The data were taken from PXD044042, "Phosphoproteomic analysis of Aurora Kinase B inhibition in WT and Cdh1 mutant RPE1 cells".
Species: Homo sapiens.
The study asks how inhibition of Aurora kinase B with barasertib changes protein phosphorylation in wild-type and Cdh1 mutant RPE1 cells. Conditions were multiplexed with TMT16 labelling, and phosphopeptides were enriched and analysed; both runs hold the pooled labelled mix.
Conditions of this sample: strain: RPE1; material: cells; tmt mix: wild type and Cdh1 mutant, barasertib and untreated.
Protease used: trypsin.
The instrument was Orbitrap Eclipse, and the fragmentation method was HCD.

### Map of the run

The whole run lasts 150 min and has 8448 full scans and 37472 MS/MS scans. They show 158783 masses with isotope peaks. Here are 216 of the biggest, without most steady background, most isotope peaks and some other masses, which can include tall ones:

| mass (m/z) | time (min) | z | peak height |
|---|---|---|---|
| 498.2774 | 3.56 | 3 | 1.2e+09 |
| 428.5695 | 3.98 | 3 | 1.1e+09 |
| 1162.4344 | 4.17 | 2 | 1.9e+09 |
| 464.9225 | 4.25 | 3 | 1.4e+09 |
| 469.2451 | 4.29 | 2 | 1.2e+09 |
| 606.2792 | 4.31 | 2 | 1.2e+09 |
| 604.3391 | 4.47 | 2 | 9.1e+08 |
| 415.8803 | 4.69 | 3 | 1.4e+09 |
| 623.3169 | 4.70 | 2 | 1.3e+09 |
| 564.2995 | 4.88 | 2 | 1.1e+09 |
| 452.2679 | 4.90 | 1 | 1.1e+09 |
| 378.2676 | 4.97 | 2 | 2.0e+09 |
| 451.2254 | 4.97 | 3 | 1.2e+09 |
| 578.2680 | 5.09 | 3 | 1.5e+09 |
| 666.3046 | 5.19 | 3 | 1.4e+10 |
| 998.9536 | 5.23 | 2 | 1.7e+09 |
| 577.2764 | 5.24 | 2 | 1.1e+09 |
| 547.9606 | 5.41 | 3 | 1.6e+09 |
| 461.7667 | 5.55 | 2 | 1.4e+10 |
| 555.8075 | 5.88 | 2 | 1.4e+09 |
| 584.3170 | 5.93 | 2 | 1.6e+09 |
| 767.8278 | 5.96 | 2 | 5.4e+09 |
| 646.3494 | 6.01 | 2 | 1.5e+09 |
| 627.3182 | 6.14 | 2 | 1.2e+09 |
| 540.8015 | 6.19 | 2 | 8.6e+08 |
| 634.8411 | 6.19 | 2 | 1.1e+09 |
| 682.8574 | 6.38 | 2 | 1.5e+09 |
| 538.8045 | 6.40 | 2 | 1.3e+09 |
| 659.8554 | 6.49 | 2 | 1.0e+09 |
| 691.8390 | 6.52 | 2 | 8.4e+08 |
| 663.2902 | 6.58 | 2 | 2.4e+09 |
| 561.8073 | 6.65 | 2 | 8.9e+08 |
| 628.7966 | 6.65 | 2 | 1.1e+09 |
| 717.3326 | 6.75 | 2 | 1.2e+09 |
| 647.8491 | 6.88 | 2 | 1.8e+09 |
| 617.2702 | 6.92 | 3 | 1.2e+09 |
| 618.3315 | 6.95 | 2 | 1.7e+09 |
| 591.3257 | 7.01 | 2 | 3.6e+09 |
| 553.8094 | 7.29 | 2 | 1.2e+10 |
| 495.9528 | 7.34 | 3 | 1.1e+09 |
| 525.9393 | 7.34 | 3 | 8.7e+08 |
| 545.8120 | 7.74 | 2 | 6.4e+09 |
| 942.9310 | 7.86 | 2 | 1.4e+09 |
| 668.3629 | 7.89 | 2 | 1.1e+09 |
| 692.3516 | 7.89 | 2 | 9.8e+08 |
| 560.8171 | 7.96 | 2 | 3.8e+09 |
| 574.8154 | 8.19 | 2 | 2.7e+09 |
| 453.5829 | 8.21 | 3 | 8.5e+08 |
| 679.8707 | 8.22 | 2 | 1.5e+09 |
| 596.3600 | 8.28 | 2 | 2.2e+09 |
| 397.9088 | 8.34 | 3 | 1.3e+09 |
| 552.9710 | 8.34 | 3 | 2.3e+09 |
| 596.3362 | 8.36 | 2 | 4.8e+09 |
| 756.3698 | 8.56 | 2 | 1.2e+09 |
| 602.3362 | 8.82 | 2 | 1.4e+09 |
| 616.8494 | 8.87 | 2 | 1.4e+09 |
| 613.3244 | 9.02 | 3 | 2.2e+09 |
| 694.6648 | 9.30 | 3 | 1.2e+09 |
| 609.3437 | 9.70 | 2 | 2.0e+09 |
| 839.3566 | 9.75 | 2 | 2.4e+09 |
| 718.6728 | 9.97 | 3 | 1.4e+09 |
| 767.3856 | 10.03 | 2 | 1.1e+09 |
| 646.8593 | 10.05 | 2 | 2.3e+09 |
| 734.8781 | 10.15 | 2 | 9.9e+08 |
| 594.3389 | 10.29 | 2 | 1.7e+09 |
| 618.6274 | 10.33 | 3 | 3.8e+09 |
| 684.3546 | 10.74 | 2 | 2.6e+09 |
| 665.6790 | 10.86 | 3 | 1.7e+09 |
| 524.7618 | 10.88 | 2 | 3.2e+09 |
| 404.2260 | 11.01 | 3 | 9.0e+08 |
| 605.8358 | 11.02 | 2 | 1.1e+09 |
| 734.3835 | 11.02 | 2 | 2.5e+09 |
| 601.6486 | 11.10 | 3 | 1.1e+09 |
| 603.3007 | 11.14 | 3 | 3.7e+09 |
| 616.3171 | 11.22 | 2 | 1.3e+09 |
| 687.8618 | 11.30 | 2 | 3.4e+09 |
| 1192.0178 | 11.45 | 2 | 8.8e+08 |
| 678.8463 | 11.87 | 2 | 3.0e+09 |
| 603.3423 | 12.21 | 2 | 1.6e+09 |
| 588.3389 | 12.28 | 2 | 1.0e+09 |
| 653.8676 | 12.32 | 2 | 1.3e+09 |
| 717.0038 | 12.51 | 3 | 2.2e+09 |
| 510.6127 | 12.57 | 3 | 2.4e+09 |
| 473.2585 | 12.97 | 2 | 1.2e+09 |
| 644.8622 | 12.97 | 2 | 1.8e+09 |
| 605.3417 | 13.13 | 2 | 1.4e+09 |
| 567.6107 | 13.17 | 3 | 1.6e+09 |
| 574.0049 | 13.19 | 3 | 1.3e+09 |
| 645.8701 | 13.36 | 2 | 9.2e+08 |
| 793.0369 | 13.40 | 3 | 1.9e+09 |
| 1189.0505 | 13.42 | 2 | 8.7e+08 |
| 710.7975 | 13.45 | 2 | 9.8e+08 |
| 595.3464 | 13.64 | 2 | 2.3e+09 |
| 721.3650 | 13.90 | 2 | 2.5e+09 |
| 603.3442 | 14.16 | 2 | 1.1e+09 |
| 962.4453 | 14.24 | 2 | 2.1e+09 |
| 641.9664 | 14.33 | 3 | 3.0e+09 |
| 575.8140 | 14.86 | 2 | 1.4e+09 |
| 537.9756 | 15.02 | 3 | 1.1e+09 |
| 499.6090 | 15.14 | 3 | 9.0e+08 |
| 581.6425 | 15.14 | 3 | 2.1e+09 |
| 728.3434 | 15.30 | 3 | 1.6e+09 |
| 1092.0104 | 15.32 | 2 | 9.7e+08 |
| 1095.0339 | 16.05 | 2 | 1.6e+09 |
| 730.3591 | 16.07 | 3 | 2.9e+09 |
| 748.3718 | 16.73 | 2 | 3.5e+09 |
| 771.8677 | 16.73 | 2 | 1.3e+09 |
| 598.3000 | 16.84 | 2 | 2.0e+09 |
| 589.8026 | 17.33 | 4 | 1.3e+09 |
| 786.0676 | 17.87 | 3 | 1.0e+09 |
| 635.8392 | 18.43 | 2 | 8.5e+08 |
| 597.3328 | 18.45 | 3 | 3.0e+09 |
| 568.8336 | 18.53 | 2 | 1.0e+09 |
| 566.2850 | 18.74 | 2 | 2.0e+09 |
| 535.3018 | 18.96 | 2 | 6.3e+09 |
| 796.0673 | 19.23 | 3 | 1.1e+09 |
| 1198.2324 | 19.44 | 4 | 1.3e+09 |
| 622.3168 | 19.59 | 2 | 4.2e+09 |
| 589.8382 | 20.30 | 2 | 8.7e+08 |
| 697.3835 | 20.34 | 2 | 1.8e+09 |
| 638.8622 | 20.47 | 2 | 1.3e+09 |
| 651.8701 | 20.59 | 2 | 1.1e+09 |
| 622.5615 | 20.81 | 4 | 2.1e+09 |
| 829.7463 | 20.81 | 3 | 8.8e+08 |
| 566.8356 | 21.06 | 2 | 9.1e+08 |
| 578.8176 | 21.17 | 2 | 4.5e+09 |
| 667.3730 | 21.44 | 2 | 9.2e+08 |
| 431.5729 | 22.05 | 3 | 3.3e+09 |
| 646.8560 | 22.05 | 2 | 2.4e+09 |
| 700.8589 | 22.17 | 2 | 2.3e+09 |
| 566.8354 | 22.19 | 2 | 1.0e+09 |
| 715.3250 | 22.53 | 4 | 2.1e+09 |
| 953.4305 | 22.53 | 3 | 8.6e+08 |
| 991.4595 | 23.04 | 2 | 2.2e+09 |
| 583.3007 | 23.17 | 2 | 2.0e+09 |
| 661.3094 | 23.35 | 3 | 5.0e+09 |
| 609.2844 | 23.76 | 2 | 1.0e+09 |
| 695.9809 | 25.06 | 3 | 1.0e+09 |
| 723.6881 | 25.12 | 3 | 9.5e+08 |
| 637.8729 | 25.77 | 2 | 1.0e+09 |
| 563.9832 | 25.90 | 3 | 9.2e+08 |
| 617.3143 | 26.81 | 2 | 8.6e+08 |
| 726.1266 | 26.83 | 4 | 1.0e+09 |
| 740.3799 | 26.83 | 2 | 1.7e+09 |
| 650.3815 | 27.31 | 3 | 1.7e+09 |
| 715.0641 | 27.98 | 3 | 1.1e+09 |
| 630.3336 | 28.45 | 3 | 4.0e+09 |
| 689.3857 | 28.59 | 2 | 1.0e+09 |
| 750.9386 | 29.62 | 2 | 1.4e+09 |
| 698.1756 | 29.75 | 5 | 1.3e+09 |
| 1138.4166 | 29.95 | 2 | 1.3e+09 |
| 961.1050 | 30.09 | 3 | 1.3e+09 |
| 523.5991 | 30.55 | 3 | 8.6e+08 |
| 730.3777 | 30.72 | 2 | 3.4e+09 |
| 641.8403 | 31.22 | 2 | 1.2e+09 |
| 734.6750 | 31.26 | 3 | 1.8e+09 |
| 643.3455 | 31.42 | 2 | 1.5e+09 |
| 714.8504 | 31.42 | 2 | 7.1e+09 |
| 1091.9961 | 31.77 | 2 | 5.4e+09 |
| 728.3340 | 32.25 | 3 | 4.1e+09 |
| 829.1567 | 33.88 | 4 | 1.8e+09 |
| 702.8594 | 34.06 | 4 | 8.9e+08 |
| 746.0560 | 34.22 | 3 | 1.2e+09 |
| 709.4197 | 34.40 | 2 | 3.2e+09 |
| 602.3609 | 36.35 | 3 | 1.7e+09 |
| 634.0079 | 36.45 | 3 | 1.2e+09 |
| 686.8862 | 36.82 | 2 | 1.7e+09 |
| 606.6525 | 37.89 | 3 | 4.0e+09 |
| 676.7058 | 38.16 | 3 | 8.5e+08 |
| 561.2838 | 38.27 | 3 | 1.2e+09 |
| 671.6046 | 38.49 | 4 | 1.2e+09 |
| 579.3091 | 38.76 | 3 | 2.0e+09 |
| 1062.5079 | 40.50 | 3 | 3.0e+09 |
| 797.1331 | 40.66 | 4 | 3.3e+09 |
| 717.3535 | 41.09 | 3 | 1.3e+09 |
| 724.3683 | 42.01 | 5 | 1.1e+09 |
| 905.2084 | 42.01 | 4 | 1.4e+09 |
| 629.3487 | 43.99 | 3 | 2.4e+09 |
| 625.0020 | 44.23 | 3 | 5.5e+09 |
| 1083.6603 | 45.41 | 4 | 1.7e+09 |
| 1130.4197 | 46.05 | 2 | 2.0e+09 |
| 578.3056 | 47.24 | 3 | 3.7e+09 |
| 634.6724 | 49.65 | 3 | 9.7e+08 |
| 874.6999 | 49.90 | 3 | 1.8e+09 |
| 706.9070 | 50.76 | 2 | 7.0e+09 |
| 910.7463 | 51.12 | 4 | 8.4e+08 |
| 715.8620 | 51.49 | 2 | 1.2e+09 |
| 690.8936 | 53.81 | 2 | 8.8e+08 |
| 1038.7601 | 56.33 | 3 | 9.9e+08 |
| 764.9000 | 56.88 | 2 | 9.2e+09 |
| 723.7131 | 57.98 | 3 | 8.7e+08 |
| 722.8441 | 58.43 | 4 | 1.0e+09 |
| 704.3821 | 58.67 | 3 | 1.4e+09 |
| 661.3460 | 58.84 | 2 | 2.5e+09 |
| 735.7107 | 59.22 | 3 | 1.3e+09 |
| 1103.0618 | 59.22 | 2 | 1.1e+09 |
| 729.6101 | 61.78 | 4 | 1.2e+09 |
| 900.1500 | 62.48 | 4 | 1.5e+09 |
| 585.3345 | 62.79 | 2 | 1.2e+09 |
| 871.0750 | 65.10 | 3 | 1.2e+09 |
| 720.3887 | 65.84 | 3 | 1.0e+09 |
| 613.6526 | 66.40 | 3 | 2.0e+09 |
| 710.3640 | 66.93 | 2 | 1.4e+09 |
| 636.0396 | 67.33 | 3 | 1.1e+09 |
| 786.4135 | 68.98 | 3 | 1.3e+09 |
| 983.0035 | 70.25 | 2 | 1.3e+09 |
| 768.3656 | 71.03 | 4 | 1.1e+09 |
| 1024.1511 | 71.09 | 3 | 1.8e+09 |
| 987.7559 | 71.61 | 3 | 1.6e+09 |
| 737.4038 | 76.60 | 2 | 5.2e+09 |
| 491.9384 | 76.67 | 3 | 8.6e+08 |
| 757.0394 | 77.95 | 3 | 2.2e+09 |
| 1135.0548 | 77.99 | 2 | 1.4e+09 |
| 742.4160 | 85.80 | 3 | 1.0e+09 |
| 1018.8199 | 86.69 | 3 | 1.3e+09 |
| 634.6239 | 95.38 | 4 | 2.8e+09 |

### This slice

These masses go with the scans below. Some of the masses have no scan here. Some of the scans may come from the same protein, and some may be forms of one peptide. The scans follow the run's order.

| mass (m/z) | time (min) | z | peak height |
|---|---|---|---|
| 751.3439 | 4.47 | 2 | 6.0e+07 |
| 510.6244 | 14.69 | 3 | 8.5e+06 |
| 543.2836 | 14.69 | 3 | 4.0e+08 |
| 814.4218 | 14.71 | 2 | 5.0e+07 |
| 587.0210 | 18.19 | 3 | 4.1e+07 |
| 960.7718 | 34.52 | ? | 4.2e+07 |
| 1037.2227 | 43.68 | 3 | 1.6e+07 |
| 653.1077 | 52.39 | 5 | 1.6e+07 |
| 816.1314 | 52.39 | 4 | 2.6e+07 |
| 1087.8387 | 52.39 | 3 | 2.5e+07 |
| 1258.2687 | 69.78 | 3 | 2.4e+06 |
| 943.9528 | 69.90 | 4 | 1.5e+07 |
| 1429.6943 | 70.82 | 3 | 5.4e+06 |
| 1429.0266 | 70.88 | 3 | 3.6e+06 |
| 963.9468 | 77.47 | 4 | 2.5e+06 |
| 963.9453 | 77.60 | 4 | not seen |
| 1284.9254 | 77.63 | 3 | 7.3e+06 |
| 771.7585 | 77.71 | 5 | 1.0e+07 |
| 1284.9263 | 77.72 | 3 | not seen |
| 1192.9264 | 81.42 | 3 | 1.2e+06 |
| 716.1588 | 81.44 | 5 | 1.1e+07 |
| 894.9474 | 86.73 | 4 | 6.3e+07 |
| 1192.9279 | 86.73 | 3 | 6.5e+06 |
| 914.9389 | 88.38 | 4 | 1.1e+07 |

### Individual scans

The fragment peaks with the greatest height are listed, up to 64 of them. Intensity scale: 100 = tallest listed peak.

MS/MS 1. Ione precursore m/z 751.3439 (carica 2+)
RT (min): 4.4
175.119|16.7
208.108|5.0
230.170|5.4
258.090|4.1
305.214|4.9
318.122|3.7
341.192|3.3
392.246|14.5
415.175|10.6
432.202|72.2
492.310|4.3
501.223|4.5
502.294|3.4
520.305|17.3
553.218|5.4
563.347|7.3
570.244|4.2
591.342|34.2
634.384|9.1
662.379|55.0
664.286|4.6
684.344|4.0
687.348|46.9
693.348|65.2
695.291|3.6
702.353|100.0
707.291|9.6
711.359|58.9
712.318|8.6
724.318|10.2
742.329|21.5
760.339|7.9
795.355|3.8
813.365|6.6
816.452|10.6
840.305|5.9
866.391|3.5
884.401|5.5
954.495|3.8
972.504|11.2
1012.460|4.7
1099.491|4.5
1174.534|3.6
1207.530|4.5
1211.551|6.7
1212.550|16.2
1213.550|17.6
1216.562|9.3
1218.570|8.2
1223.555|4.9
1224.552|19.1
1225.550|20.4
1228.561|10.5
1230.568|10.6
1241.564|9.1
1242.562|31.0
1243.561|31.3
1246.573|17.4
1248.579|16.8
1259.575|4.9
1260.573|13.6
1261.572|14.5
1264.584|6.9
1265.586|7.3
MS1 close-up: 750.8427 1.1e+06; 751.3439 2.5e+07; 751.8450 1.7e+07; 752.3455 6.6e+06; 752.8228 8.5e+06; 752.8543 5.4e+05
Suggested sequence: (+304.21)-SQAAPGSS(+79.97)PC(+57.02)R
Assignment confidence: 98%
Peak annotations: 175.119 (y1), 258.090 (int(PC(+57.02))), 305.214 (tag ion), 318.122 (y2-NH3), 392.246 (b1), 415.175 (y3-NH3), 432.202 (y3), 492.310 (a2), 501.223 (y4-H3PO4), 502.294 (b2-H2O), 520.305 (b2), 563.347 (a3), 591.342 (b3), 634.384 (a4), 662.379 (b4), 702.353 (prec-H3PO4++), 813.365 (y8-H3PO4), 816.452 (b6), 840.305 (y7), 884.401 (y9-H3PO4), 972.504 (b8-H3PO4), 1012.460 (y10-H3PO4)

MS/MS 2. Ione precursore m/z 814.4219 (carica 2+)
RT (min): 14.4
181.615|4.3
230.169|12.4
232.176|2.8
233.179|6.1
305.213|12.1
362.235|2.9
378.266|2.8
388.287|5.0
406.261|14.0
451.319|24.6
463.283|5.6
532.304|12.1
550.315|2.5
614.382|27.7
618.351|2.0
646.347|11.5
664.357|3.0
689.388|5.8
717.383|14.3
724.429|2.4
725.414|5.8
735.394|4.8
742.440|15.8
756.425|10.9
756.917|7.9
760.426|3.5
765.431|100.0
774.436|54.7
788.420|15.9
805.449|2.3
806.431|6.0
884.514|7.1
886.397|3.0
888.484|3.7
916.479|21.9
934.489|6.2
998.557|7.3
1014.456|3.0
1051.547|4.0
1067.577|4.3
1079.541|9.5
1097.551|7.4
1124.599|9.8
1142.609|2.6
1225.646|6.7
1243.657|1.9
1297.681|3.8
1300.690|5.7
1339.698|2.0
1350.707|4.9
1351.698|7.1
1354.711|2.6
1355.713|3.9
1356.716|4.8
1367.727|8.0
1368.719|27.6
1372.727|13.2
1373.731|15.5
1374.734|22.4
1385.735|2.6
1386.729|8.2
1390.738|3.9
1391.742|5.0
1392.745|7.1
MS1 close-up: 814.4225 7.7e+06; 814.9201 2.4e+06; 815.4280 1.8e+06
Suggested sequence: (+304.21)-TGS(+79.97)NAAQYK(+304.21)
Assignment confidence: 99%
Peak annotations: 305.213 (tag ion), 378.266 (a1), 406.261 (b1), 451.319 (y1), 463.283 (b2), 532.304 (b3-H3PO4), 614.382 (y2), 646.347 (b4-H3PO4), 717.383 (b5-H3PO4), 724.429 (y3-H2O), 725.414 (y3-NH3), 742.440 (y3), 765.431 (prec-H3PO4++), 788.420 (b6-H3PO4), 884.514 (y5), 886.397 (b6), 916.479 (b7-H3PO4), 998.557 (y6), 1014.456 (b7), 1067.577 (y7-H3PO4), 1079.541 (b8-H3PO4), 1124.599 (y8-H3PO4)

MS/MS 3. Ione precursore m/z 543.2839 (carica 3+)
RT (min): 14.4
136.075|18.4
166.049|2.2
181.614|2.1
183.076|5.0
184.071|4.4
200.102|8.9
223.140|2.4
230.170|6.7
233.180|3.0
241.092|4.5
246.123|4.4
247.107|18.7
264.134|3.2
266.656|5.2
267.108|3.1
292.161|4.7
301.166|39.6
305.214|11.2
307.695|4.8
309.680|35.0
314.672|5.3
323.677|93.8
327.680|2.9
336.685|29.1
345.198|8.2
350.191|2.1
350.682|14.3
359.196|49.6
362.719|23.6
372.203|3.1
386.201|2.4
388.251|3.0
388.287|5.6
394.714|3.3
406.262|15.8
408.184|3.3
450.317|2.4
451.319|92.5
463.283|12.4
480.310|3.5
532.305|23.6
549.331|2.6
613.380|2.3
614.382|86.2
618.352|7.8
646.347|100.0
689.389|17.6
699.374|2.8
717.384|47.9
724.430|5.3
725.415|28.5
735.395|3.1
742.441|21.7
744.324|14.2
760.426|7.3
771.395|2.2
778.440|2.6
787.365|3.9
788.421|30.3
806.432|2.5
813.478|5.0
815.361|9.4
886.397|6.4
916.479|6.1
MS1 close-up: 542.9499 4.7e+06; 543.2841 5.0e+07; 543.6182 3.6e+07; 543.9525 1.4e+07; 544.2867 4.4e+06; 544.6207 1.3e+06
Same neutral mass as scan 2, in a different charge state and at about the same time. Recurring here: scan 2's b1, b2, b6, y1, y2 and y3.
Suggested sequence: (+304.21)-TGS(+79.97)NAAQYK(+304.21)
Assignment confidence: 99%
Peak annotations: 136.075 (Imm-Y), 200.102 (int(AQ)), 305.214 (tag ion), 307.695 (y2++), 406.262 (b1), 451.319 (y1), 463.283 (b2), 532.305 (b3-H3PO4), 614.382 (y2), 646.347 (b4-H3PO4), 717.384 (b5-H3PO4), 724.430 (y3-H2O), 725.415 (y3-NH3), 742.441 (y3), 744.324 (b4), 787.365 (a5), 788.421 (b6-H3PO4), 813.478 (y4), 815.361 (b5), 886.397 (b6), 916.479 (b7-H3PO4)

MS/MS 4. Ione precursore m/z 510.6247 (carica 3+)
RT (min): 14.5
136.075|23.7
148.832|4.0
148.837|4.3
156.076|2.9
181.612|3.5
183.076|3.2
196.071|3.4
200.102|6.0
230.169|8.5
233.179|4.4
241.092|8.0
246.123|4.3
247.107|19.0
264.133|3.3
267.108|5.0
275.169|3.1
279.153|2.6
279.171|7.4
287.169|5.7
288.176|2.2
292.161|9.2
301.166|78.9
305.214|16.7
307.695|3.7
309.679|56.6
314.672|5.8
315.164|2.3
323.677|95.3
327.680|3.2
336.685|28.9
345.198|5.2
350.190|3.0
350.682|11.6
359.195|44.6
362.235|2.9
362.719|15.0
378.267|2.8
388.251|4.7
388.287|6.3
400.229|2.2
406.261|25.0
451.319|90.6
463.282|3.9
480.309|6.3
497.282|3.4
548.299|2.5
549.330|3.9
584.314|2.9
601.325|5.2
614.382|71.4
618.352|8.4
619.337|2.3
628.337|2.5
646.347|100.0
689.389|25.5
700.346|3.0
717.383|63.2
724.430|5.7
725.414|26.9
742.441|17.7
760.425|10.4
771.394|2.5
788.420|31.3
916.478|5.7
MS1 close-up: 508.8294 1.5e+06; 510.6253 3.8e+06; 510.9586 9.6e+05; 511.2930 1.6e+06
Suggested sequence: not identified

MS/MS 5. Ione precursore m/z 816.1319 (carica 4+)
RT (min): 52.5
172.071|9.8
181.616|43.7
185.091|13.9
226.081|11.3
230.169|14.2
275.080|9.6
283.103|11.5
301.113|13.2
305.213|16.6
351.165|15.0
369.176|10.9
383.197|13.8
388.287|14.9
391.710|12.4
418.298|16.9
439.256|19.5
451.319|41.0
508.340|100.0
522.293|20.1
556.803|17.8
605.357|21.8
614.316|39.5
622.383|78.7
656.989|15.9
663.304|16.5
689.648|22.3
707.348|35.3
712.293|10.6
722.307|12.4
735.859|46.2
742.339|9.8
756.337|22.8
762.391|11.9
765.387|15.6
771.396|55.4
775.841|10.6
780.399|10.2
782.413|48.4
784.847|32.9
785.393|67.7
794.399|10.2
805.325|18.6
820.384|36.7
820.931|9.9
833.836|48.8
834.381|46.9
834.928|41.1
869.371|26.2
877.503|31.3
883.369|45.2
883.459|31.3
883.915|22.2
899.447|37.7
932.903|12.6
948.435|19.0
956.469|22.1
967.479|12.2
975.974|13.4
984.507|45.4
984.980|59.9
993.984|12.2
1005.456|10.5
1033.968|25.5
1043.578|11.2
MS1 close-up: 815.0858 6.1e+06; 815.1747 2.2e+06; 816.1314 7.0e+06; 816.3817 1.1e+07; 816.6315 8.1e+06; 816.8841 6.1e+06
Suggested sequence: (+304.21)-LSSERPS(+79.97)S(+79.97)DGEGVVENGITTC(+57.02)NGK(+304.21)
Assignment confidence: 95%
Peak annotations: 172.071 (int(NG)), 275.080 (int(C(+57.02)N)), 283.103 (int(ENG-H2O)), 301.113 (int(ENG)), 305.213 (tag ion), 383.197 (y4-NH3++), 391.710 (y4++), 418.298 (b1), 439.256 (b5++), 451.319 (y1), 508.340 (y2), 522.293 (b7-H3PO4++), 605.357 (y3-NH3), 622.383 (y3), 663.304 (b9-H3PO4++), 712.293 (b9++), 756.337 (b11-H3PO4++), 765.387 (y4-NH3), 782.413 (y4), 784.847 (b12-H3PO4++), 805.325 (b11++), 833.836 (b12++), 834.381 (b13-H3PO4++), 877.503 (b5), 883.369 (b13++), 883.459 (y5), 883.915 (b14-H3PO4++), 932.903 (b14++), 948.435 (b15-H3PO4++), 967.479 (y6-NH3), 984.507 (y6), 1005.456 (b16-H3PO4++), 1033.968 (b17-H3PO4++), 1043.578 (b7-H3PO4)

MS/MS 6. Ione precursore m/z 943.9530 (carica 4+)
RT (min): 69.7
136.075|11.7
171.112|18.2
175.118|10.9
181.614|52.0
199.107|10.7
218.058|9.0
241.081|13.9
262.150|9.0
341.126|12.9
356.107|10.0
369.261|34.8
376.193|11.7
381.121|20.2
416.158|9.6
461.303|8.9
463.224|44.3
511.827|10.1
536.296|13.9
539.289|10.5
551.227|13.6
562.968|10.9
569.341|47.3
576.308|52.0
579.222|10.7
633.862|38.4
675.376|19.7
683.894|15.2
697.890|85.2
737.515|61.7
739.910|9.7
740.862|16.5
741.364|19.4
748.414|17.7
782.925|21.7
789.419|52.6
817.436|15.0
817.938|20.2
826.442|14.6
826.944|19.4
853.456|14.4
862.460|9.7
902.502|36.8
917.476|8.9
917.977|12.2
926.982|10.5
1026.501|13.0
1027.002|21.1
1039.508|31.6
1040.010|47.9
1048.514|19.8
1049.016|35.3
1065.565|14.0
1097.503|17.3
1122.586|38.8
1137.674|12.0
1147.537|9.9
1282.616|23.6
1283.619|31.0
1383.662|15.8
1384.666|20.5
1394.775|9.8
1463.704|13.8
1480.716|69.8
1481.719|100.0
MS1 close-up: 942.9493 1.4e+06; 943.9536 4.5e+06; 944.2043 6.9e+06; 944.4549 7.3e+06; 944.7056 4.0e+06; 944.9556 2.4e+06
Suggested sequence: (+304.21)-K(+304.21)PSTDEQTS(+79.97)SAEEDVPTC(+57.02)GYLNVLSNSR
Assignment confidence: 70%
Other candidates: (+304.21)-K(+304.21)PSTDEQTSS(+79.97)AEEDVPTC(+57.02)GYLNVLSNSR [25%]; (+304.21)-K(+304.21)PSTDEQT(+79.97)SSAEEDVPTC(+57.02)GYLNVLSNSR [5%]
The fragments leave the site open.
Peak annotations (first sequence): 136.075 (Imm-Y), 171.112 (int(PT-CO)), 175.118 (y1), 199.107 (int(PT)), 218.058 (int(C(+57.02)G)), 262.150 (y2), 369.261 (b1++), 376.193 (y3), 381.121 (int(C(+57.02)GY)), 416.158 (int(PTC(+57.02)G)), 461.303 (b3++), 463.224 (y4), 511.827 (b4++), 569.341 (b5++), 576.308 (y5), 579.222 (int(PTC(+57.02)GY)), 633.862 (b6++), 675.376 (y6), 697.890 (b7++), 737.515 (b1), 740.862 (y13++), 741.364 (y13++ iso1), 748.414 (b8++), 782.925 (b9-H3PO4++), 789.419 (y7), 826.442 (b10-H3PO4++), 826.944 (b10-H3PO4++ iso1), 902.502 (y8), 1048.514 (b14-H3PO4++), 1049.016 (b14-H3PO4++ iso1), 1065.565 (y9), 1097.503 (b14++), 1122.586 (y10), 1137.674 (b5), 1282.616 (y11), 1283.619 (y11 iso1), 1383.662 (y12), 1384.666 (y12 iso1), 1394.775 (b7), 1480.716 (y13), 1481.719 (y13 iso1)

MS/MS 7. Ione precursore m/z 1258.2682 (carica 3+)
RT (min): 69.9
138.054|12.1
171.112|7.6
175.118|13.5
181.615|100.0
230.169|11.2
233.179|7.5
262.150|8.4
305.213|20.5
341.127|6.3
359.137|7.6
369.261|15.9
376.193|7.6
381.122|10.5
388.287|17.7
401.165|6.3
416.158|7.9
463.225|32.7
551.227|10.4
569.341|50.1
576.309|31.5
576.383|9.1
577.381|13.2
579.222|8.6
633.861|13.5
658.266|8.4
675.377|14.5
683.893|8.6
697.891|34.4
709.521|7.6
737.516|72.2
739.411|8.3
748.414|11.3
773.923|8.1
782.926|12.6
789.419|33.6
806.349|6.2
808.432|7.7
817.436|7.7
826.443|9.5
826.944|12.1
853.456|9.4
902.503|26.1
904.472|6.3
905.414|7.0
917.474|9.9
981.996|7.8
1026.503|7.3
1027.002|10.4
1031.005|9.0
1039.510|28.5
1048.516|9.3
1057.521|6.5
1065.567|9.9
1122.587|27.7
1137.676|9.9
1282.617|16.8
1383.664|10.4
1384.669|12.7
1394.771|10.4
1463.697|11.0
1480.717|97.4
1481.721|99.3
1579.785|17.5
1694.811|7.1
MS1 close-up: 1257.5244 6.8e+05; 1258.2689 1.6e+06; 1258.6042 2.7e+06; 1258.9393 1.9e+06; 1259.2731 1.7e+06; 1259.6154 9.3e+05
Suggested sequence: (+304.21)-K(+304.21)PSTDEQTS(+79.97)SAEEDVPTC(+57.02)GYLNVLSNSR
Assignment confidence: 65%
Other candidates: (+304.21)-K(+304.21)PSTDEQT(+79.97)SSAEEDVPTC(+57.02)GYLNVLSNSR [25%]; (+304.21)-K(+304.21)PSTDEQTSS(+79.97)AEEDVPTC(+57.02)GYLNVLSNSR [10%]
The fragments leave the site open.
Peak annotations (first sequence): 175.118 (y1), 262.150 (y2), 305.213 (tag ion), 341.127 (int(PTC(+57.02)-H2O)), 359.137 (int(PTC(+57.02))), 369.261 (b1++), 376.193 (y3), 381.122 (int(C(+57.02)GY)), 401.165 (int(PSTD)), 416.158 (int(PTC(+57.02)G)), 463.225 (y4), 569.341 (b5++), 576.309 (y5), 579.222 (int(PTC(+57.02)GY)), 633.861 (b6++), 658.266 (int(PSTDEQ)), 675.377 (y6), 697.891 (b7++), 709.521 (a1), 737.516 (b1), 739.411 (b8-H2O++), 748.414 (b8++), 782.926 (b9-H3PO4++), 789.419 (y7), 826.443 (b10-H3PO4++), 826.944 (b10-H3PO4++ iso1), 902.503 (y8), 1048.516 (b14-H3PO4++), 1065.567 (y9), 1122.587 (y10), 1137.676 (b5), 1282.617 (y11), 1383.664 (y12), 1384.669 (y12 iso1), 1394.771 (b7), 1463.697 (y13-NH3), 1480.717 (y13), 1481.721 (y13 iso1), 1579.785 (y14), 1694.811 (y15)

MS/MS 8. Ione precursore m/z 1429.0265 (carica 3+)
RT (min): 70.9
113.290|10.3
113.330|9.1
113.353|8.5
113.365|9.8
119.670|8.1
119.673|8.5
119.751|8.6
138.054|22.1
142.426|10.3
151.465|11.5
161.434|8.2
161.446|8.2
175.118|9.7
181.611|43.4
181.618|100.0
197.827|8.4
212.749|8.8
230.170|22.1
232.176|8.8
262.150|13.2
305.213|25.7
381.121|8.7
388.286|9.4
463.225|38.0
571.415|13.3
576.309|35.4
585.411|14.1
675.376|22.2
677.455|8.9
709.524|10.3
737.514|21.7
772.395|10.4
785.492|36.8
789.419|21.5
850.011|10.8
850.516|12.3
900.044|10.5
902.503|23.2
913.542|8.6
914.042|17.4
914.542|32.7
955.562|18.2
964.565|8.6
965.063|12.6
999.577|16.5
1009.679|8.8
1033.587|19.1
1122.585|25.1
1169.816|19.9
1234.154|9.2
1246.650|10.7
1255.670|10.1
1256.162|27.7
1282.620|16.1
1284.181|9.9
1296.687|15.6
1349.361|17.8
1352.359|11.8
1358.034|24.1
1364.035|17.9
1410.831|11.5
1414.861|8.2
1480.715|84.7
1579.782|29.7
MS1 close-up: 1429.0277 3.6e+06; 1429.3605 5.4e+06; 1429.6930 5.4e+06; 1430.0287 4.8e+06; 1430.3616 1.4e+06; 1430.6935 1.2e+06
Suggested sequence: (+304.21)-K(+304.21)K(+304.21)PSTDEQTS(+79.97)S(+79.97)AEEDVPTC(+57.02)GYLNVLSNSR
Assignment confidence: 60%
Other candidates: (+304.21)-K(+304.21)K(+304.21)PSTDEQT(+79.97)SS(+79.97)AEEDVPTC(+57.02)GYLNVLSNSR [20%]; (+304.21)-K(+304.21)K(+304.21)PSTDEQT(+79.97)S(+79.97)SAEEDVPTC(+57.02)GYLNVLSNSR [15%]
The fragments leave the site open.
Peak annotations (first sequence): 175.118 (y1), 262.150 (y2), 305.213 (tag ion), 381.121 (int(C(+57.02)GY)), 463.225 (y4), 576.309 (y5), 585.411 (b2++), 675.376 (y6), 677.455 (b4++), 709.524 (a1), 737.514 (b1), 772.395 (y7-NH3), 785.492 (b6++), 789.419 (y7), 850.011 (b7++), 850.516 (b7++ iso1), 902.503 (y8), 914.042 (b8++), 914.542 (b8++ iso1), 955.562 (b9-H2O++), 964.565 (b9++), 965.063 (b9++ iso1), 1122.585 (y10), 1169.816 (b2), 1282.620 (y11), 1480.715 (y13), 1579.782 (y14)

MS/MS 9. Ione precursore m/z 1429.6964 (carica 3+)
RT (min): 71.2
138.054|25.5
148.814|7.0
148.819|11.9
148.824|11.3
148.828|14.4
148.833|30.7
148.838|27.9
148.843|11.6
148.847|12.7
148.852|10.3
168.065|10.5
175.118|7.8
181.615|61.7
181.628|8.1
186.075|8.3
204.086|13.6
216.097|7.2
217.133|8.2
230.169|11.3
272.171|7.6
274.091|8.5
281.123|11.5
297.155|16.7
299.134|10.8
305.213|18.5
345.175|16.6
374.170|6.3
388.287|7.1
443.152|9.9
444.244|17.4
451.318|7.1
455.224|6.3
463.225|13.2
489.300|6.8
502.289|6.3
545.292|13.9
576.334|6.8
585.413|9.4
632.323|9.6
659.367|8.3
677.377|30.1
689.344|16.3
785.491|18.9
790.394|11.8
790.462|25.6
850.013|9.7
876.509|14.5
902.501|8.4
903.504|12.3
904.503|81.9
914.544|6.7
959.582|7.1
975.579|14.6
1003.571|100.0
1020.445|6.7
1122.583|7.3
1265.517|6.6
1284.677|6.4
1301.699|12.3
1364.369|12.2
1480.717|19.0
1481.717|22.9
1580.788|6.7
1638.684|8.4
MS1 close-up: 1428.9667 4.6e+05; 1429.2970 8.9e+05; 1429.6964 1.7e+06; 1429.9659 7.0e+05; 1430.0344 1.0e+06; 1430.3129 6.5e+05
Suggested sequence: (+304.21)-K(+304.21)K(+304.21)PSTDEQTS(+79.97)S(+79.97)AEEDVPTC(+57.02)GYLNVLSNSR at M+2
Assignment confidence: 40%
Other candidates: (+304.21)-K(+304.21)K(+304.21)PSTDEQT(+79.97)S(+79.97)SAEEDVPTC(+57.02)GYLNVLSNSR at M+2 [25%]; (+304.21)-K(+304.21)K(+304.21)PSTDEQT(+79.97)SS(+79.97)AEEDVPTC(+57.02)GYLNVLSNSR at M+2 [20%]
The fragments leave the site open.
Peak annotations (first sequence): 175.118 (y1), 305.213 (tag ion), 463.225 (y4), 585.413 (b2++), 785.491 (b6++), 790.394 (y14++), 850.013 (b7++), 902.501 (y8), 903.504 (y8 iso1), 904.503 (y8 iso2), 1122.583 (y10), 1480.717 (y13), 1481.717 (y13 iso1)

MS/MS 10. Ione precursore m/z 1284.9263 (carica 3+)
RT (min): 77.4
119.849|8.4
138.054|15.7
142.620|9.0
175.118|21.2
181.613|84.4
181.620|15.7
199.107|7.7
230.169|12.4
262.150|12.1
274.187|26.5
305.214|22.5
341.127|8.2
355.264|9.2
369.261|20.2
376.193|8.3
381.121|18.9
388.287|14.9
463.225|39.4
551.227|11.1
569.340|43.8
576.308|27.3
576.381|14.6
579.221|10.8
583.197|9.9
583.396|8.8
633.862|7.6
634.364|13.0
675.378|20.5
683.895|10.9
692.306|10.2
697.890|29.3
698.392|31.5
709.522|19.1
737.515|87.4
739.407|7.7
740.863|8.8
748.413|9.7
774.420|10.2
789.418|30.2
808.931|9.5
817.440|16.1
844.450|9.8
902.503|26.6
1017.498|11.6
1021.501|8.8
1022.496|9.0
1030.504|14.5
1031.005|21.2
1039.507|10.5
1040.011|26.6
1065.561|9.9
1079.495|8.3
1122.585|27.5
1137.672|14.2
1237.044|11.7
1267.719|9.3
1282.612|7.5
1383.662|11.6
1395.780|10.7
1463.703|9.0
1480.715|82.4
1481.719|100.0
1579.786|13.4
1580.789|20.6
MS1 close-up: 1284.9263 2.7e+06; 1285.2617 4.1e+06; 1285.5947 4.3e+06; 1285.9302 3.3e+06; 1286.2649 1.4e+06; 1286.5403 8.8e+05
Suggested sequence: (+304.21)-K(+304.21)PSTDEQTS(+79.97)S(+79.97)AEEDVPTC(+57.02)GYLNVLSNSR
Assignment confidence: 50%
Other candidates: (+304.21)-K(+304.21)PSTDEQT(+79.97)SS(+79.97)AEEDVPTC(+57.02)GYLNVLSNSR [25%]; (+304.21)-K(+304.21)PSTDEQT(+79.97)S(+79.97)SAEEDVPTC(+57.02)GYLNVLSNSR [20%]
The fragments leave the site open.
Peak annotations (first sequence): 175.118 (y1), 199.107 (int(PT)), 262.150 (y2), 305.214 (tag ion), 369.261 (b1++), 376.193 (y3), 381.121 (int(C(+57.02)GY)), 463.225 (y4), 569.340 (b5++), 576.308 (y5), 579.221 (int(PTC(+57.02)GY)), 633.862 (b6++), 675.378 (y6), 692.306 (int(PTC(+57.02)GYL)), 697.890 (b7++), 698.392 (b7++ iso1), 709.522 (a1), 737.515 (b1), 739.407 (b8-H2O++), 740.863 (y13++), 748.413 (b8++), 789.418 (y7), 902.503 (y8), 1065.561 (y9), 1122.585 (y10), 1137.672 (b5), 1282.612 (y11), 1383.662 (y12), 1463.703 (y13-NH3), 1480.715 (y13), 1481.719 (y13 iso1), 1579.786 (y14), 1580.789 (y14 iso1)

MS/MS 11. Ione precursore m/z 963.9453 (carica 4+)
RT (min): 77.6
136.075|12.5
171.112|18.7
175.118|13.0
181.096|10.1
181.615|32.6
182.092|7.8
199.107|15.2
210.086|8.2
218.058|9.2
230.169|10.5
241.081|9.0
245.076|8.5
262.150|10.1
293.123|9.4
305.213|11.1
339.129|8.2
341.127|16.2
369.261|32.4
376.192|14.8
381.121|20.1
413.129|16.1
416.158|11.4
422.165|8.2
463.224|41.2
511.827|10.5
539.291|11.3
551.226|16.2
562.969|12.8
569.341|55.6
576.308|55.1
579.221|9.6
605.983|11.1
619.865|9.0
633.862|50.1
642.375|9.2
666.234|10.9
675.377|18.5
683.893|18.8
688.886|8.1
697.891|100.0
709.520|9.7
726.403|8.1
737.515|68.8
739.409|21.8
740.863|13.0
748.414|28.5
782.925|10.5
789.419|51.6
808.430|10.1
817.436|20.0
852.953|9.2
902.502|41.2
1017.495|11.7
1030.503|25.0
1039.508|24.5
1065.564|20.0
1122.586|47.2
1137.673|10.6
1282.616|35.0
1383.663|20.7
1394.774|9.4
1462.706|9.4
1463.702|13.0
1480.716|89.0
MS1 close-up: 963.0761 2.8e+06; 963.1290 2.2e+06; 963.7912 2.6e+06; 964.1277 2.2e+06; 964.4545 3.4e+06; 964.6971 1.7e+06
Suggested sequence: (+304.21)-K(+304.21)PSTDEQTS(+79.97)S(+79.97)AEEDVPTC(+57.02)GYLNVLSNSR
Assignment confidence: 60%
Other candidates: (+304.21)-K(+304.21)PSTDEQT(+79.97)SS(+79.97)AEEDVPTC(+57.02)GYLNVLSNSR [30%]; (+304.21)-K(+304.21)PSTDEQT(+79.97)S(+79.97)SAEEDVPTC(+57.02)GYLNVLSNSR [5%]
The fragments leave the site open.
Peak annotations (first sequence): 136.075 (Imm-Y), 171.112 (int(PT-CO)), 175.118 (y1), 181.096 (int(PT-H2O)), 199.107 (int(PT)), 218.058 (int(C(+57.02)G)), 245.076 (int(DE)), 262.150 (y2), 305.213 (tag ion), 369.261 (b1++), 376.192 (y3), 381.121 (int(C(+57.02)GY)), 416.158 (int(PTC(+57.02)G)), 463.224 (y4), 511.827 (b4++), 569.341 (b5++), 576.308 (y5), 579.221 (int(PTC(+57.02)GY)), 633.862 (b6++), 675.377 (y6), 688.886 (b7-H2O++), 697.891 (b7++), 709.520 (a1), 737.515 (b1), 739.409 (b8-H2O++), 740.863 (y13++), 748.414 (b8++), 782.925 (b9-H3PO4++), 789.419 (y7), 902.502 (y8), 1065.564 (y9), 1122.586 (y10), 1137.673 (b5), 1282.616 (y11), 1383.663 (y12), 1394.774 (b7), 1462.706 (y13-H2O), 1463.702 (y13-NH3), 1480.716 (y13)

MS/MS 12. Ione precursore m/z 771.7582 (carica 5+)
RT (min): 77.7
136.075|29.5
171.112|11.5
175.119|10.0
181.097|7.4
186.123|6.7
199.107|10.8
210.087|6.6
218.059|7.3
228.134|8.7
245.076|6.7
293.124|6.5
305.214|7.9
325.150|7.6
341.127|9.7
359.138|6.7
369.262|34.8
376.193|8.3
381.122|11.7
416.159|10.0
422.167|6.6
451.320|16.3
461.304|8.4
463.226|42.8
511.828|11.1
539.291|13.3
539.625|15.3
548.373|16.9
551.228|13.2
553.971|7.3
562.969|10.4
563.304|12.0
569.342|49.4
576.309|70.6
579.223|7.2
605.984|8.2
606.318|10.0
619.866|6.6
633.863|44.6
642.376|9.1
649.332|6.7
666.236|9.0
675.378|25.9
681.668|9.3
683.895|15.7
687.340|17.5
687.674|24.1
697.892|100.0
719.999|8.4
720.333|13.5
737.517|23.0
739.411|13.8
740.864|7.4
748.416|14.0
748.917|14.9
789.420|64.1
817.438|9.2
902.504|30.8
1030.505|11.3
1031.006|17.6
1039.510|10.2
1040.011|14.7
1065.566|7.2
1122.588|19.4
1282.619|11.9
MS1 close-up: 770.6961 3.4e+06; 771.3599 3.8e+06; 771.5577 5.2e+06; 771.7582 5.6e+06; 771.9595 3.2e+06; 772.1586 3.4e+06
Suggested sequence: (+304.21)-K(+304.21)PSTDEQTS(+79.97)S(+79.97)AEEDVPTC(+57.02)GYLNVLSNSR at M+2
Assignment confidence: 50%
Other candidates: (+304.21)-K(+304.21)PSTDEQT(+79.97)SS(+79.97)AEEDVPTC(+57.02)GYLNVLSNSR at M+2 [20%]; (+304.21)-K(+304.21)PSTDEQT(+79.97)S(+79.97)SAEEDVPTC(+57.02)GYLNVLSNSR at M+2 [15%]; (+304.21)-K(+304.21)PSTDEQTSS(+79.97)AEEDVPT(+79.97)C(+57.02)GYLNVLSNSR at M+2 [5%]
The fragments leave the site open.
Peak annotations (first sequence): 136.075 (Imm-Y), 171.112 (int(PT-CO)), 175.119 (y1), 181.097 (int(PT-H2O)), 199.107 (int(PT)), 218.059 (int(C(+57.02)G)), 228.134 (int(LN)), 245.076 (int(DE)), 305.214 (tag ion), 341.127 (int(PTC(+57.02)-H2O)), 359.138 (int(PTC(+57.02))), 369.262 (b1++), 376.193 (y3), 381.122 (int(C(+57.02)GY)), 416.159 (int(PTC(+57.02)G)), 461.304 (b3++), 463.226 (y4), 511.828 (b4++), 569.342 (b5++), 576.309 (y5), 579.223 (int(PTC(+57.02)GY)), 633.863 (b6++), 675.378 (y6), 697.892 (b7++), 737.517 (b1), 739.411 (b8-H2O++), 740.864 (y13++), 748.416 (b8++), 748.917 (b8++ iso1), 789.420 (y7), 902.504 (y8), 1065.566 (y9), 1122.588 (y10), 1282.619 (y11)

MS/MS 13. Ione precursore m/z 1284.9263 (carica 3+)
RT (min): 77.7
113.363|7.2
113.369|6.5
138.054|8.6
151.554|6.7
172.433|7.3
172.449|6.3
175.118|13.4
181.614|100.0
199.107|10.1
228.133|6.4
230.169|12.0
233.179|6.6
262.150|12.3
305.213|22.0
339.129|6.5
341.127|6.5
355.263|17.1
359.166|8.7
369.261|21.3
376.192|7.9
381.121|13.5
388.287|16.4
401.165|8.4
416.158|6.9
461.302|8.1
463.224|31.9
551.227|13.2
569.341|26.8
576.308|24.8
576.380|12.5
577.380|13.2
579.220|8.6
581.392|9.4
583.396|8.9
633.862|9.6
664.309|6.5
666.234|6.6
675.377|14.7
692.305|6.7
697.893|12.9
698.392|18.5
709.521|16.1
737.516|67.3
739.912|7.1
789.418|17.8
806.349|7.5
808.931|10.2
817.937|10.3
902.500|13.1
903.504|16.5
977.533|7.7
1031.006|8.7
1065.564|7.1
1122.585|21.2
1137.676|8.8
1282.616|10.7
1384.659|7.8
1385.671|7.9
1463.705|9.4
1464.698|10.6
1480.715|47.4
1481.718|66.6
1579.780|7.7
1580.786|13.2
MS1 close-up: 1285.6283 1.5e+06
Suggested sequence: (+304.21)-K(+304.21)PSTDEQTS(+79.97)S(+79.97)AEEDVPTC(+57.02)GYLNVLSNSR
Assignment confidence: 50%
Other candidates: (+304.21)-K(+304.21)PSTDEQT(+79.97)SS(+79.97)AEEDVPTC(+57.02)GYLNVLSNSR [25%]; (+304.21)-K(+304.21)PSTDEQT(+79.97)S(+79.97)SAEEDVPTC(+57.02)GYLNVLSNSR [20%]
The fragments leave the site open.
Peak annotations (first sequence): 175.118 (y1), 199.107 (int(PT)), 228.133 (int(LN)), 262.150 (y2), 305.213 (tag ion), 359.166 (y3-NH3), 369.261 (b1++), 376.192 (y3), 381.121 (int(C(+57.02)GY)), 401.165 (int(PSTD)), 416.158 (int(PTC(+57.02)G)), 461.302 (b3++), 463.224 (y4), 569.341 (b5++), 576.308 (y5), 579.220 (int(PTC(+57.02)GY)), 633.862 (b6++), 675.377 (y6), 692.305 (int(PTC(+57.02)GYL)), 697.893 (b7++), 698.392 (b7++ iso1), 709.521 (a1), 737.516 (b1), 789.418 (y7), 902.500 (y8), 1065.564 (y9), 1122.585 (y10), 1137.676 (b5), 1282.616 (y11), 1480.715 (y13), 1481.718 (y13 iso1), 1579.780 (y14), 1580.786 (y14 iso1)

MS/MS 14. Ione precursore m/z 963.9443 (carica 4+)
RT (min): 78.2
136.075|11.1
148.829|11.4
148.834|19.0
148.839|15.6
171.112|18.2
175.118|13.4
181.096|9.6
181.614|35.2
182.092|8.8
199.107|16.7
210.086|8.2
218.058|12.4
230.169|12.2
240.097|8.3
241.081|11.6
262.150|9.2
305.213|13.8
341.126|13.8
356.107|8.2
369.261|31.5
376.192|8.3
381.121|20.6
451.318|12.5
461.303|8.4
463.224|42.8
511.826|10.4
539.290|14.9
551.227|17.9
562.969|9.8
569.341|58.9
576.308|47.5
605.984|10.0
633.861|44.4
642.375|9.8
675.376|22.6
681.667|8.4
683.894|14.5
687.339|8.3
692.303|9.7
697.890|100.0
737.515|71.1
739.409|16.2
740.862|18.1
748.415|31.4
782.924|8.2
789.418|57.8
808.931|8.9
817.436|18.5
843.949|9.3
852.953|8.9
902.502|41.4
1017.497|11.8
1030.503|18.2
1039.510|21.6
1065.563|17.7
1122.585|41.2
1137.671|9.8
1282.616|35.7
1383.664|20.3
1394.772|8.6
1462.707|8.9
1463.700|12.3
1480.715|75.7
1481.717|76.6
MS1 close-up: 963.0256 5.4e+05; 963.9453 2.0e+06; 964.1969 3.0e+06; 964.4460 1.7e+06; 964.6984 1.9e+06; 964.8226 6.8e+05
Suggested sequence: (+304.21)-K(+304.21)PSTDEQTS(+79.97)S(+79.97)AEEDVPTC(+57.02)GYLNVLSNSR
Assignment confidence: 60%
Other candidates: (+304.21)-K(+304.21)PSTDEQT(+79.97)SS(+79.97)AEEDVPTC(+57.02)GYLNVLSNSR [30%]; (+304.21)-K(+304.21)PSTDEQT(+79.97)S(+79.97)SAEEDVPTC(+57.02)GYLNVLSNSR [5%]
The fragments leave the site open.
Peak annotations (first sequence): 136.075 (Imm-Y), 171.112 (int(PT-CO)), 175.118 (y1), 181.096 (int(PT-H2O)), 199.107 (int(PT)), 218.058 (int(C(+57.02)G)), 262.150 (y2), 305.213 (tag ion), 369.261 (b1++), 376.192 (y3), 381.121 (int(C(+57.02)GY)), 461.303 (b3++), 463.224 (y4), 511.826 (b4++), 569.341 (b5++), 576.308 (y5), 633.861 (b6++), 675.376 (y6), 692.303 (int(PTC(+57.02)GYL)), 697.890 (b7++), 737.515 (b1), 739.409 (b8-H2O++), 740.862 (y13++), 748.415 (b8++), 782.924 (b9-H3PO4++), 789.418 (y7), 902.502 (y8), 1065.563 (y9), 1122.585 (y10), 1137.671 (b5), 1282.616 (y11), 1383.664 (y12), 1394.772 (b7), 1462.707 (y13-H2O), 1463.700 (y13-NH3), 1480.715 (y13), 1481.717 (y13 iso1)

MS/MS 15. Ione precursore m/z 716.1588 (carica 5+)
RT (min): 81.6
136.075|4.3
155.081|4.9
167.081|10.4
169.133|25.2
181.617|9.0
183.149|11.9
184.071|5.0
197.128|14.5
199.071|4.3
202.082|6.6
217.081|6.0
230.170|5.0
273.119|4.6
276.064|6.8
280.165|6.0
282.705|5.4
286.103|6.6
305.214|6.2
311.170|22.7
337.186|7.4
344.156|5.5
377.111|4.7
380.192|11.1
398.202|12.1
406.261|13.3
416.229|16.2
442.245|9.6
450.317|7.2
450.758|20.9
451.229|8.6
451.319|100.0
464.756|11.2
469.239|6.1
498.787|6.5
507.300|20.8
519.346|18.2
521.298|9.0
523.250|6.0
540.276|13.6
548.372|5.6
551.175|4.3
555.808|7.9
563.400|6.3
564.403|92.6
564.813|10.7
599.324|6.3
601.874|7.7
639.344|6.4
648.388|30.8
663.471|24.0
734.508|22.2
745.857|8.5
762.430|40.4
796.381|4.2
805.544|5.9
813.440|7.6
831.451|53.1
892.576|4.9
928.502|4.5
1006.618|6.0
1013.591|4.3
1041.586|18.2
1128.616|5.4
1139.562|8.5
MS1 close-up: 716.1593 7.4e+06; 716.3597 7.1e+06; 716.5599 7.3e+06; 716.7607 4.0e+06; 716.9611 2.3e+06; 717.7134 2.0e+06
Suggested sequence: (+304.21)-TLENS(+79.97)PISSC(+57.02)DTSDTEGPVPVNSAAVLK(+304.21)
Assignment confidence: 99%
Peak annotations: 155.081 (int(GP)), 169.133 (int(PV-CO)), 184.071 (int(NS-H2O)), 197.128 (int(PV)), 199.071 (int(DT-H2O)), 202.082 (int(NS)), 217.081 (int(DT)), 273.119 (int(NSA)), 276.064 (int(C(+57.02)D)), 282.705 (y2++), 305.214 (tag ion), 311.170 (int(PVN)), 344.156 (int(NSAA)), 377.111 (int(C(+57.02)DT)), 398.202 (int(PVNS)), 406.261 (b1), 451.319 (y1), 469.239 (int(PVNSA)), 519.346 (b2), 540.276 (int(PVNSAA)), 564.403 (y2), 601.874 (y9++), 648.388 (b3), 663.471 (y3), 734.508 (y4), 762.430 (b4), 805.544 (y5), 831.451 (b5-H3PO4), 892.576 (y6), 928.502 (b6-H3PO4), 1006.618 (y7), 1041.586 (b7-H3PO4), 1128.616 (b8-H3PO4), 1139.562 (b7)

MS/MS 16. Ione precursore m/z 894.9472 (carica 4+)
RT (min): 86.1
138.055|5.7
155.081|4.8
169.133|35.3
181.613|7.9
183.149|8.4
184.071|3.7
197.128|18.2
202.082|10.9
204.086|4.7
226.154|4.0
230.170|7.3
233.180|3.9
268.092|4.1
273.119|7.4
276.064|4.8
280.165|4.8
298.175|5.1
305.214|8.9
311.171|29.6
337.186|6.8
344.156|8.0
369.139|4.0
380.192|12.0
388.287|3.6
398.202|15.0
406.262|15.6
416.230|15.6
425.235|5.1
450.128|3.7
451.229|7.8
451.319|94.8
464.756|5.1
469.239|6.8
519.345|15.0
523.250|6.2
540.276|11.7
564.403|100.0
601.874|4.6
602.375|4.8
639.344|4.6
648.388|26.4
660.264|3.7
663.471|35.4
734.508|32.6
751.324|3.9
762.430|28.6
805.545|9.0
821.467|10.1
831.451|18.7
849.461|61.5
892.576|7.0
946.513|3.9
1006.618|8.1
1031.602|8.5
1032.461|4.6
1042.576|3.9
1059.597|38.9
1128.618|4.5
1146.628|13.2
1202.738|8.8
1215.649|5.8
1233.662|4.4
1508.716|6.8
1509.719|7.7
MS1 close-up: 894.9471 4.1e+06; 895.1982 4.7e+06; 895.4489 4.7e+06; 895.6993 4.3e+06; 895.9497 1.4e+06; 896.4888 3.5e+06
Suggested sequence: (+304.21)-TLENSPISSC(+57.02)DTS(+79.97)DTEGPVPVNSAAVLK(+304.21)
Assignment confidence: 50%
Other candidates: (+304.21)-TLENSPISSC(+57.02)DTSDT(+79.97)EGPVPVNSAAVLK(+304.21) [25%]; (+304.21)-TLENSPISSC(+57.02)DT(+79.97)SDTEGPVPVNSAAVLK(+304.21) [20%]
The fragments leave the site open.
Peak annotations (first sequence): 155.081 (int(GP)), 169.133 (int(PV-CO)), 184.071 (int(NS-H2O)), 197.128 (int(PV)), 202.082 (int(NS)), 273.119 (int(NSA)), 276.064 (int(C(+57.02)D)), 280.165 (int(SPI-H2O)), 298.175 (int(SPI)), 305.214 (tag ion), 311.171 (int(PVN)), 344.156 (int(NSAA)), 398.202 (int(PVNS)), 406.262 (b1), 450.128 (int(SSC(+57.02)D)), 451.319 (y1), 469.239 (int(PVNSA)), 519.345 (b2), 540.276 (int(PVNSAA)), 564.403 (y2), 601.874 (y9++), 602.375 (y9++ iso1), 648.388 (b3), 660.264 (int(PISSC(+57.02)D)), 663.471 (y3), 734.508 (y4), 762.430 (b4), 805.545 (y5), 821.467 (a5), 831.451 (b5-H2O), 849.461 (b5), 892.576 (y6), 946.513 (b6), 1006.618 (y7), 1031.602 (a7), 1042.576 (b7-NH3), 1059.597 (b7), 1128.618 (b8-H2O), 1146.628 (b8), 1202.738 (y9), 1215.649 (b9-H2O), 1233.662 (b9), 1508.716 (b11), 1509.719 (b11 iso1)

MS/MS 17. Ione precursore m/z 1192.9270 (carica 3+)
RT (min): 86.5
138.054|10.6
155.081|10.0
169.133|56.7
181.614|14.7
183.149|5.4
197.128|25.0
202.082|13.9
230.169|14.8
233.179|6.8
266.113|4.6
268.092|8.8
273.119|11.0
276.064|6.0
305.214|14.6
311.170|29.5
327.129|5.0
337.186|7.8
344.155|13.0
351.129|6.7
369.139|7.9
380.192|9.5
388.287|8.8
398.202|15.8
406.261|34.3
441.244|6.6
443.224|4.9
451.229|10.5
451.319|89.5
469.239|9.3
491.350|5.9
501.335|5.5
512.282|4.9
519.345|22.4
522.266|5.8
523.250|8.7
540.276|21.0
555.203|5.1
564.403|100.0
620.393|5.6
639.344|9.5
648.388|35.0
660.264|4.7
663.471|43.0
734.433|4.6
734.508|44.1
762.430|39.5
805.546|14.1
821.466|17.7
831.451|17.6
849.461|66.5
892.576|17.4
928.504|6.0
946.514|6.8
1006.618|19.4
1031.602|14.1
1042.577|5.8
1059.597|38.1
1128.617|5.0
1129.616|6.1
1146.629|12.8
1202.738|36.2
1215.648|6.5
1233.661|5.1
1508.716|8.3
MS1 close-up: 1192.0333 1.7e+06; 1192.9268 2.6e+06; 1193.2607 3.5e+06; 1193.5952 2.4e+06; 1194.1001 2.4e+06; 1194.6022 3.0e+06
Suggested sequence: (+304.21)-TLENSPISSC(+57.02)DTS(+79.97)DTEGPVPVNSAAVLK(+304.21)
Assignment confidence: 50%
Other candidates: (+304.21)-TLENSPISSC(+57.02)DTSDT(+79.97)EGPVPVNSAAVLK(+304.21) [25%]; (+304.21)-TLENSPISSC(+57.02)DT(+79.97)SDTEGPVPVNSAAVLK(+304.21) [25%]
The fragments leave the site open.
Peak annotations (first sequence): 155.081 (int(GP)), 169.133 (int(PV-CO)), 197.128 (int(PV)), 202.082 (int(NS)), 273.119 (int(NSA)), 276.064 (int(C(+57.02)D)), 305.214 (tag ion), 311.170 (int(PVN)), 344.155 (int(NSAA)), 398.202 (int(PVNS)), 406.261 (b1), 451.319 (y1), 469.239 (int(PVNSA)), 491.350 (a2), 501.335 (b2-H2O), 519.345 (b2), 540.276 (int(PVNSAA)), 564.403 (y2), 620.393 (a3), 648.388 (b3), 660.264 (int(PISSC(+57.02)D)), 663.471 (y3), 734.433 (a4), 734.508 (y4), 762.430 (b4), 805.546 (y5), 821.466 (a5), 831.451 (b5-H2O), 849.461 (b5), 892.576 (y6), 928.504 (b6-H2O), 946.514 (b6), 1006.618 (y7), 1031.602 (a7), 1042.577 (b7-NH3), 1059.597 (b7), 1128.617 (b8-H2O), 1129.616 (b8-H2O iso1), 1146.629 (b8), 1202.738 (y9), 1215.648 (b9-H2O), 1233.661 (b9), 1508.716 (b11)

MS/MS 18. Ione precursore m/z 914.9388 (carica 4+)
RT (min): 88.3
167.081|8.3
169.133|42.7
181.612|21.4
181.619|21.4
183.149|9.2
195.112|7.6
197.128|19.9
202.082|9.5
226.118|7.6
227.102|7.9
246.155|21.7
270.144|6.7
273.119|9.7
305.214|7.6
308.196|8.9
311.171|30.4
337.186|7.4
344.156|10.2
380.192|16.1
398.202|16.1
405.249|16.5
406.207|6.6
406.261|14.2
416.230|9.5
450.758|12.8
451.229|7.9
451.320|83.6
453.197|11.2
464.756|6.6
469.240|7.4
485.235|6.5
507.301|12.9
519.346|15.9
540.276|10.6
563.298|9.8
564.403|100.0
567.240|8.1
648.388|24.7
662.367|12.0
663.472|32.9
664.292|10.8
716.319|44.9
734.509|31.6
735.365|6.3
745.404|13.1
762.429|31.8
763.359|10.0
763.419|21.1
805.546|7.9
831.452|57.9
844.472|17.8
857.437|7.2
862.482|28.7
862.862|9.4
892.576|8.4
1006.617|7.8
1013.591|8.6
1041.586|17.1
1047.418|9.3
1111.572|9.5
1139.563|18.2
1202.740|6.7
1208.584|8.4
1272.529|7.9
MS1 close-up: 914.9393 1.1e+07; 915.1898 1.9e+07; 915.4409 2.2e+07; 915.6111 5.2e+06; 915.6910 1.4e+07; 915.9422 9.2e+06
Suggested sequence: (+304.21)-TLENS(+79.97)PIS(+79.97)SC(+57.02)DTSDTEGPVPVNSAAVLK(+304.21)
Assignment confidence: 30%
Other candidates: (+304.21)-TLENS(+79.97)PISSC(+57.02)DTS(+79.97)DTEGPVPVNSAAVLK(+304.21) [20%]; (+304.21)-TLENS(+79.97)PISS(+79.97)C(+57.02)DTSDTEGPVPVNSAAVLK(+304.21) [20%]; (+304.21)-TLENS(+79.97)PISSC(+57.02)DT(+79.97)SDTEGPVPVNSAAVLK(+304.21) [10%]
The fragments leave the site open.
Peak annotations (first sequence): 169.133 (int(PV-CO)), 197.128 (int(PV)), 202.082 (int(NS)), 273.119 (int(NSA)), 305.214 (tag ion), 311.171 (int(PVN)), 344.156 (int(NSAA)), 398.202 (int(PVNS)), 406.261 (b1), 451.320 (y1), 469.240 (int(PVNSA)), 519.346 (b2), 540.276 (int(PVNSAA)), 564.403 (y2), 648.388 (b3), 663.472 (y3), 734.509 (y4), 745.404 (b4-NH3), 762.429 (b4), 805.546 (y5), 831.452 (b5-H3PO4), 892.576 (y6), 1006.617 (y7), 1041.586 (b7-H3PO4), 1111.572 (a7), 1139.563 (b7), 1202.740 (y9), 1208.584 (b8-H3PO4)

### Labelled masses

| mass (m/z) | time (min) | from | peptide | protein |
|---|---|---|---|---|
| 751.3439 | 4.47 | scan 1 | (+304.21)-SQAAPGSS(+79.97)PC(+57.02)R | AFAP1 |
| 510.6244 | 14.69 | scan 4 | no label | - |
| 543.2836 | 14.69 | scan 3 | (+304.21)-TGS(+79.97)NAAQYK(+304.21) | AFAP1 |
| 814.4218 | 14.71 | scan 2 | (+304.21)-TGS(+79.97)NAAQYK(+304.21) | AFAP1 |
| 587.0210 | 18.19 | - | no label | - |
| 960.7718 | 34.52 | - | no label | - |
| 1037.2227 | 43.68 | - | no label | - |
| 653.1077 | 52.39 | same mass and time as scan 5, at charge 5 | (+304.21)-LSSERPS(+79.97)S(+79.97)DGEGVVENGITTC(+57.02)NGK(+304.21) | AFAP1 |
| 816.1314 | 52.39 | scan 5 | (+304.21)-LSSERPS(+79.97)S(+79.97)DGEGVVENGITTC(+57.02)NGK(+304.21) | AFAP1 |
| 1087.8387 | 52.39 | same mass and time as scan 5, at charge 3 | (+304.21)-LSSERPS(+79.97)S(+79.97)DGEGVVENGITTC(+57.02)NGK(+304.21) | AFAP1 |
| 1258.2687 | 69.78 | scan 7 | (+304.21)-K(+304.21)PSTDEQTS(+79.97)SAEEDVPTC(+57.02)GYLNVLSNSR (site uncertain) | AFAP1 |
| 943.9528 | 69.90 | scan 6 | (+304.21)-K(+304.21)PSTDEQTS(+79.97)SAEEDVPTC(+57.02)GYLNVLSNSR (site uncertain) | AFAP1 |
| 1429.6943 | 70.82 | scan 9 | (+304.21)-K(+304.21)K(+304.21)PSTDEQTS(+79.97)S(+79.97)AEEDVPTC(+57.02)GYLNVLSNSR at M+2 (site uncertain) | AFAP1 |
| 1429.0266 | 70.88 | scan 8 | (+304.21)-K(+304.21)K(+304.21)PSTDEQTS(+79.97)S(+79.97)AEEDVPTC(+57.02)GYLNVLSNSR (site uncertain) | AFAP1 |
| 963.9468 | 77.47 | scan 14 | (+304.21)-K(+304.21)PSTDEQTS(+79.97)S(+79.97)AEEDVPTC(+57.02)GYLNVLSNSR (site uncertain) | AFAP1 |
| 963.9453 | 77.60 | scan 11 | (+304.21)-K(+304.21)PSTDEQTS(+79.97)S(+79.97)AEEDVPTC(+57.02)GYLNVLSNSR (site uncertain) | AFAP1 |
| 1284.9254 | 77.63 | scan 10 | (+304.21)-K(+304.21)PSTDEQTS(+79.97)S(+79.97)AEEDVPTC(+57.02)GYLNVLSNSR (site uncertain) | AFAP1 |
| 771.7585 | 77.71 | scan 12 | (+304.21)-K(+304.21)PSTDEQTS(+79.97)S(+79.97)AEEDVPTC(+57.02)GYLNVLSNSR at M+2 (site uncertain) | AFAP1 |
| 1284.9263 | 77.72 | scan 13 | (+304.21)-K(+304.21)PSTDEQTS(+79.97)S(+79.97)AEEDVPTC(+57.02)GYLNVLSNSR (site uncertain) | AFAP1 |
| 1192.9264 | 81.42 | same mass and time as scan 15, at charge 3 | (+304.21)-TLENS(+79.97)PISSC(+57.02)DTSDTEGPVPVNSAAVLK(+304.21) | AFAP1 |
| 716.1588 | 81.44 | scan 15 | (+304.21)-TLENS(+79.97)PISSC(+57.02)DTSDTEGPVPVNSAAVLK(+304.21) | AFAP1 |
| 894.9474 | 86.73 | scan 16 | (+304.21)-TLENSPISSC(+57.02)DTS(+79.97)DTEGPVPVNSAAVLK(+304.21) (site uncertain) | AFAP1 |
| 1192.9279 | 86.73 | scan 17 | (+304.21)-TLENSPISSC(+57.02)DTS(+79.97)DTEGPVPVNSAAVLK(+304.21) (site uncertain) | AFAP1 |
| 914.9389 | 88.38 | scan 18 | (+304.21)-TLENS(+79.97)PIS(+79.97)SC(+57.02)DTSDTEGPVPVNSAAVLK(+304.21) (site uncertain) | AFAP1 |

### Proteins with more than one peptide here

- Scans 1, 2, 3, 5, 6, 7, 8, 9, 10, 11, 12, 13, 14, 15, 16, 17 and 18: 6 peptides of Actin filament-associated protein 1 (AFAP1, Q8N556). These scans cover residues 276-299, 333-361, 546-554, 675-702 and 704-714 of its 730 residues.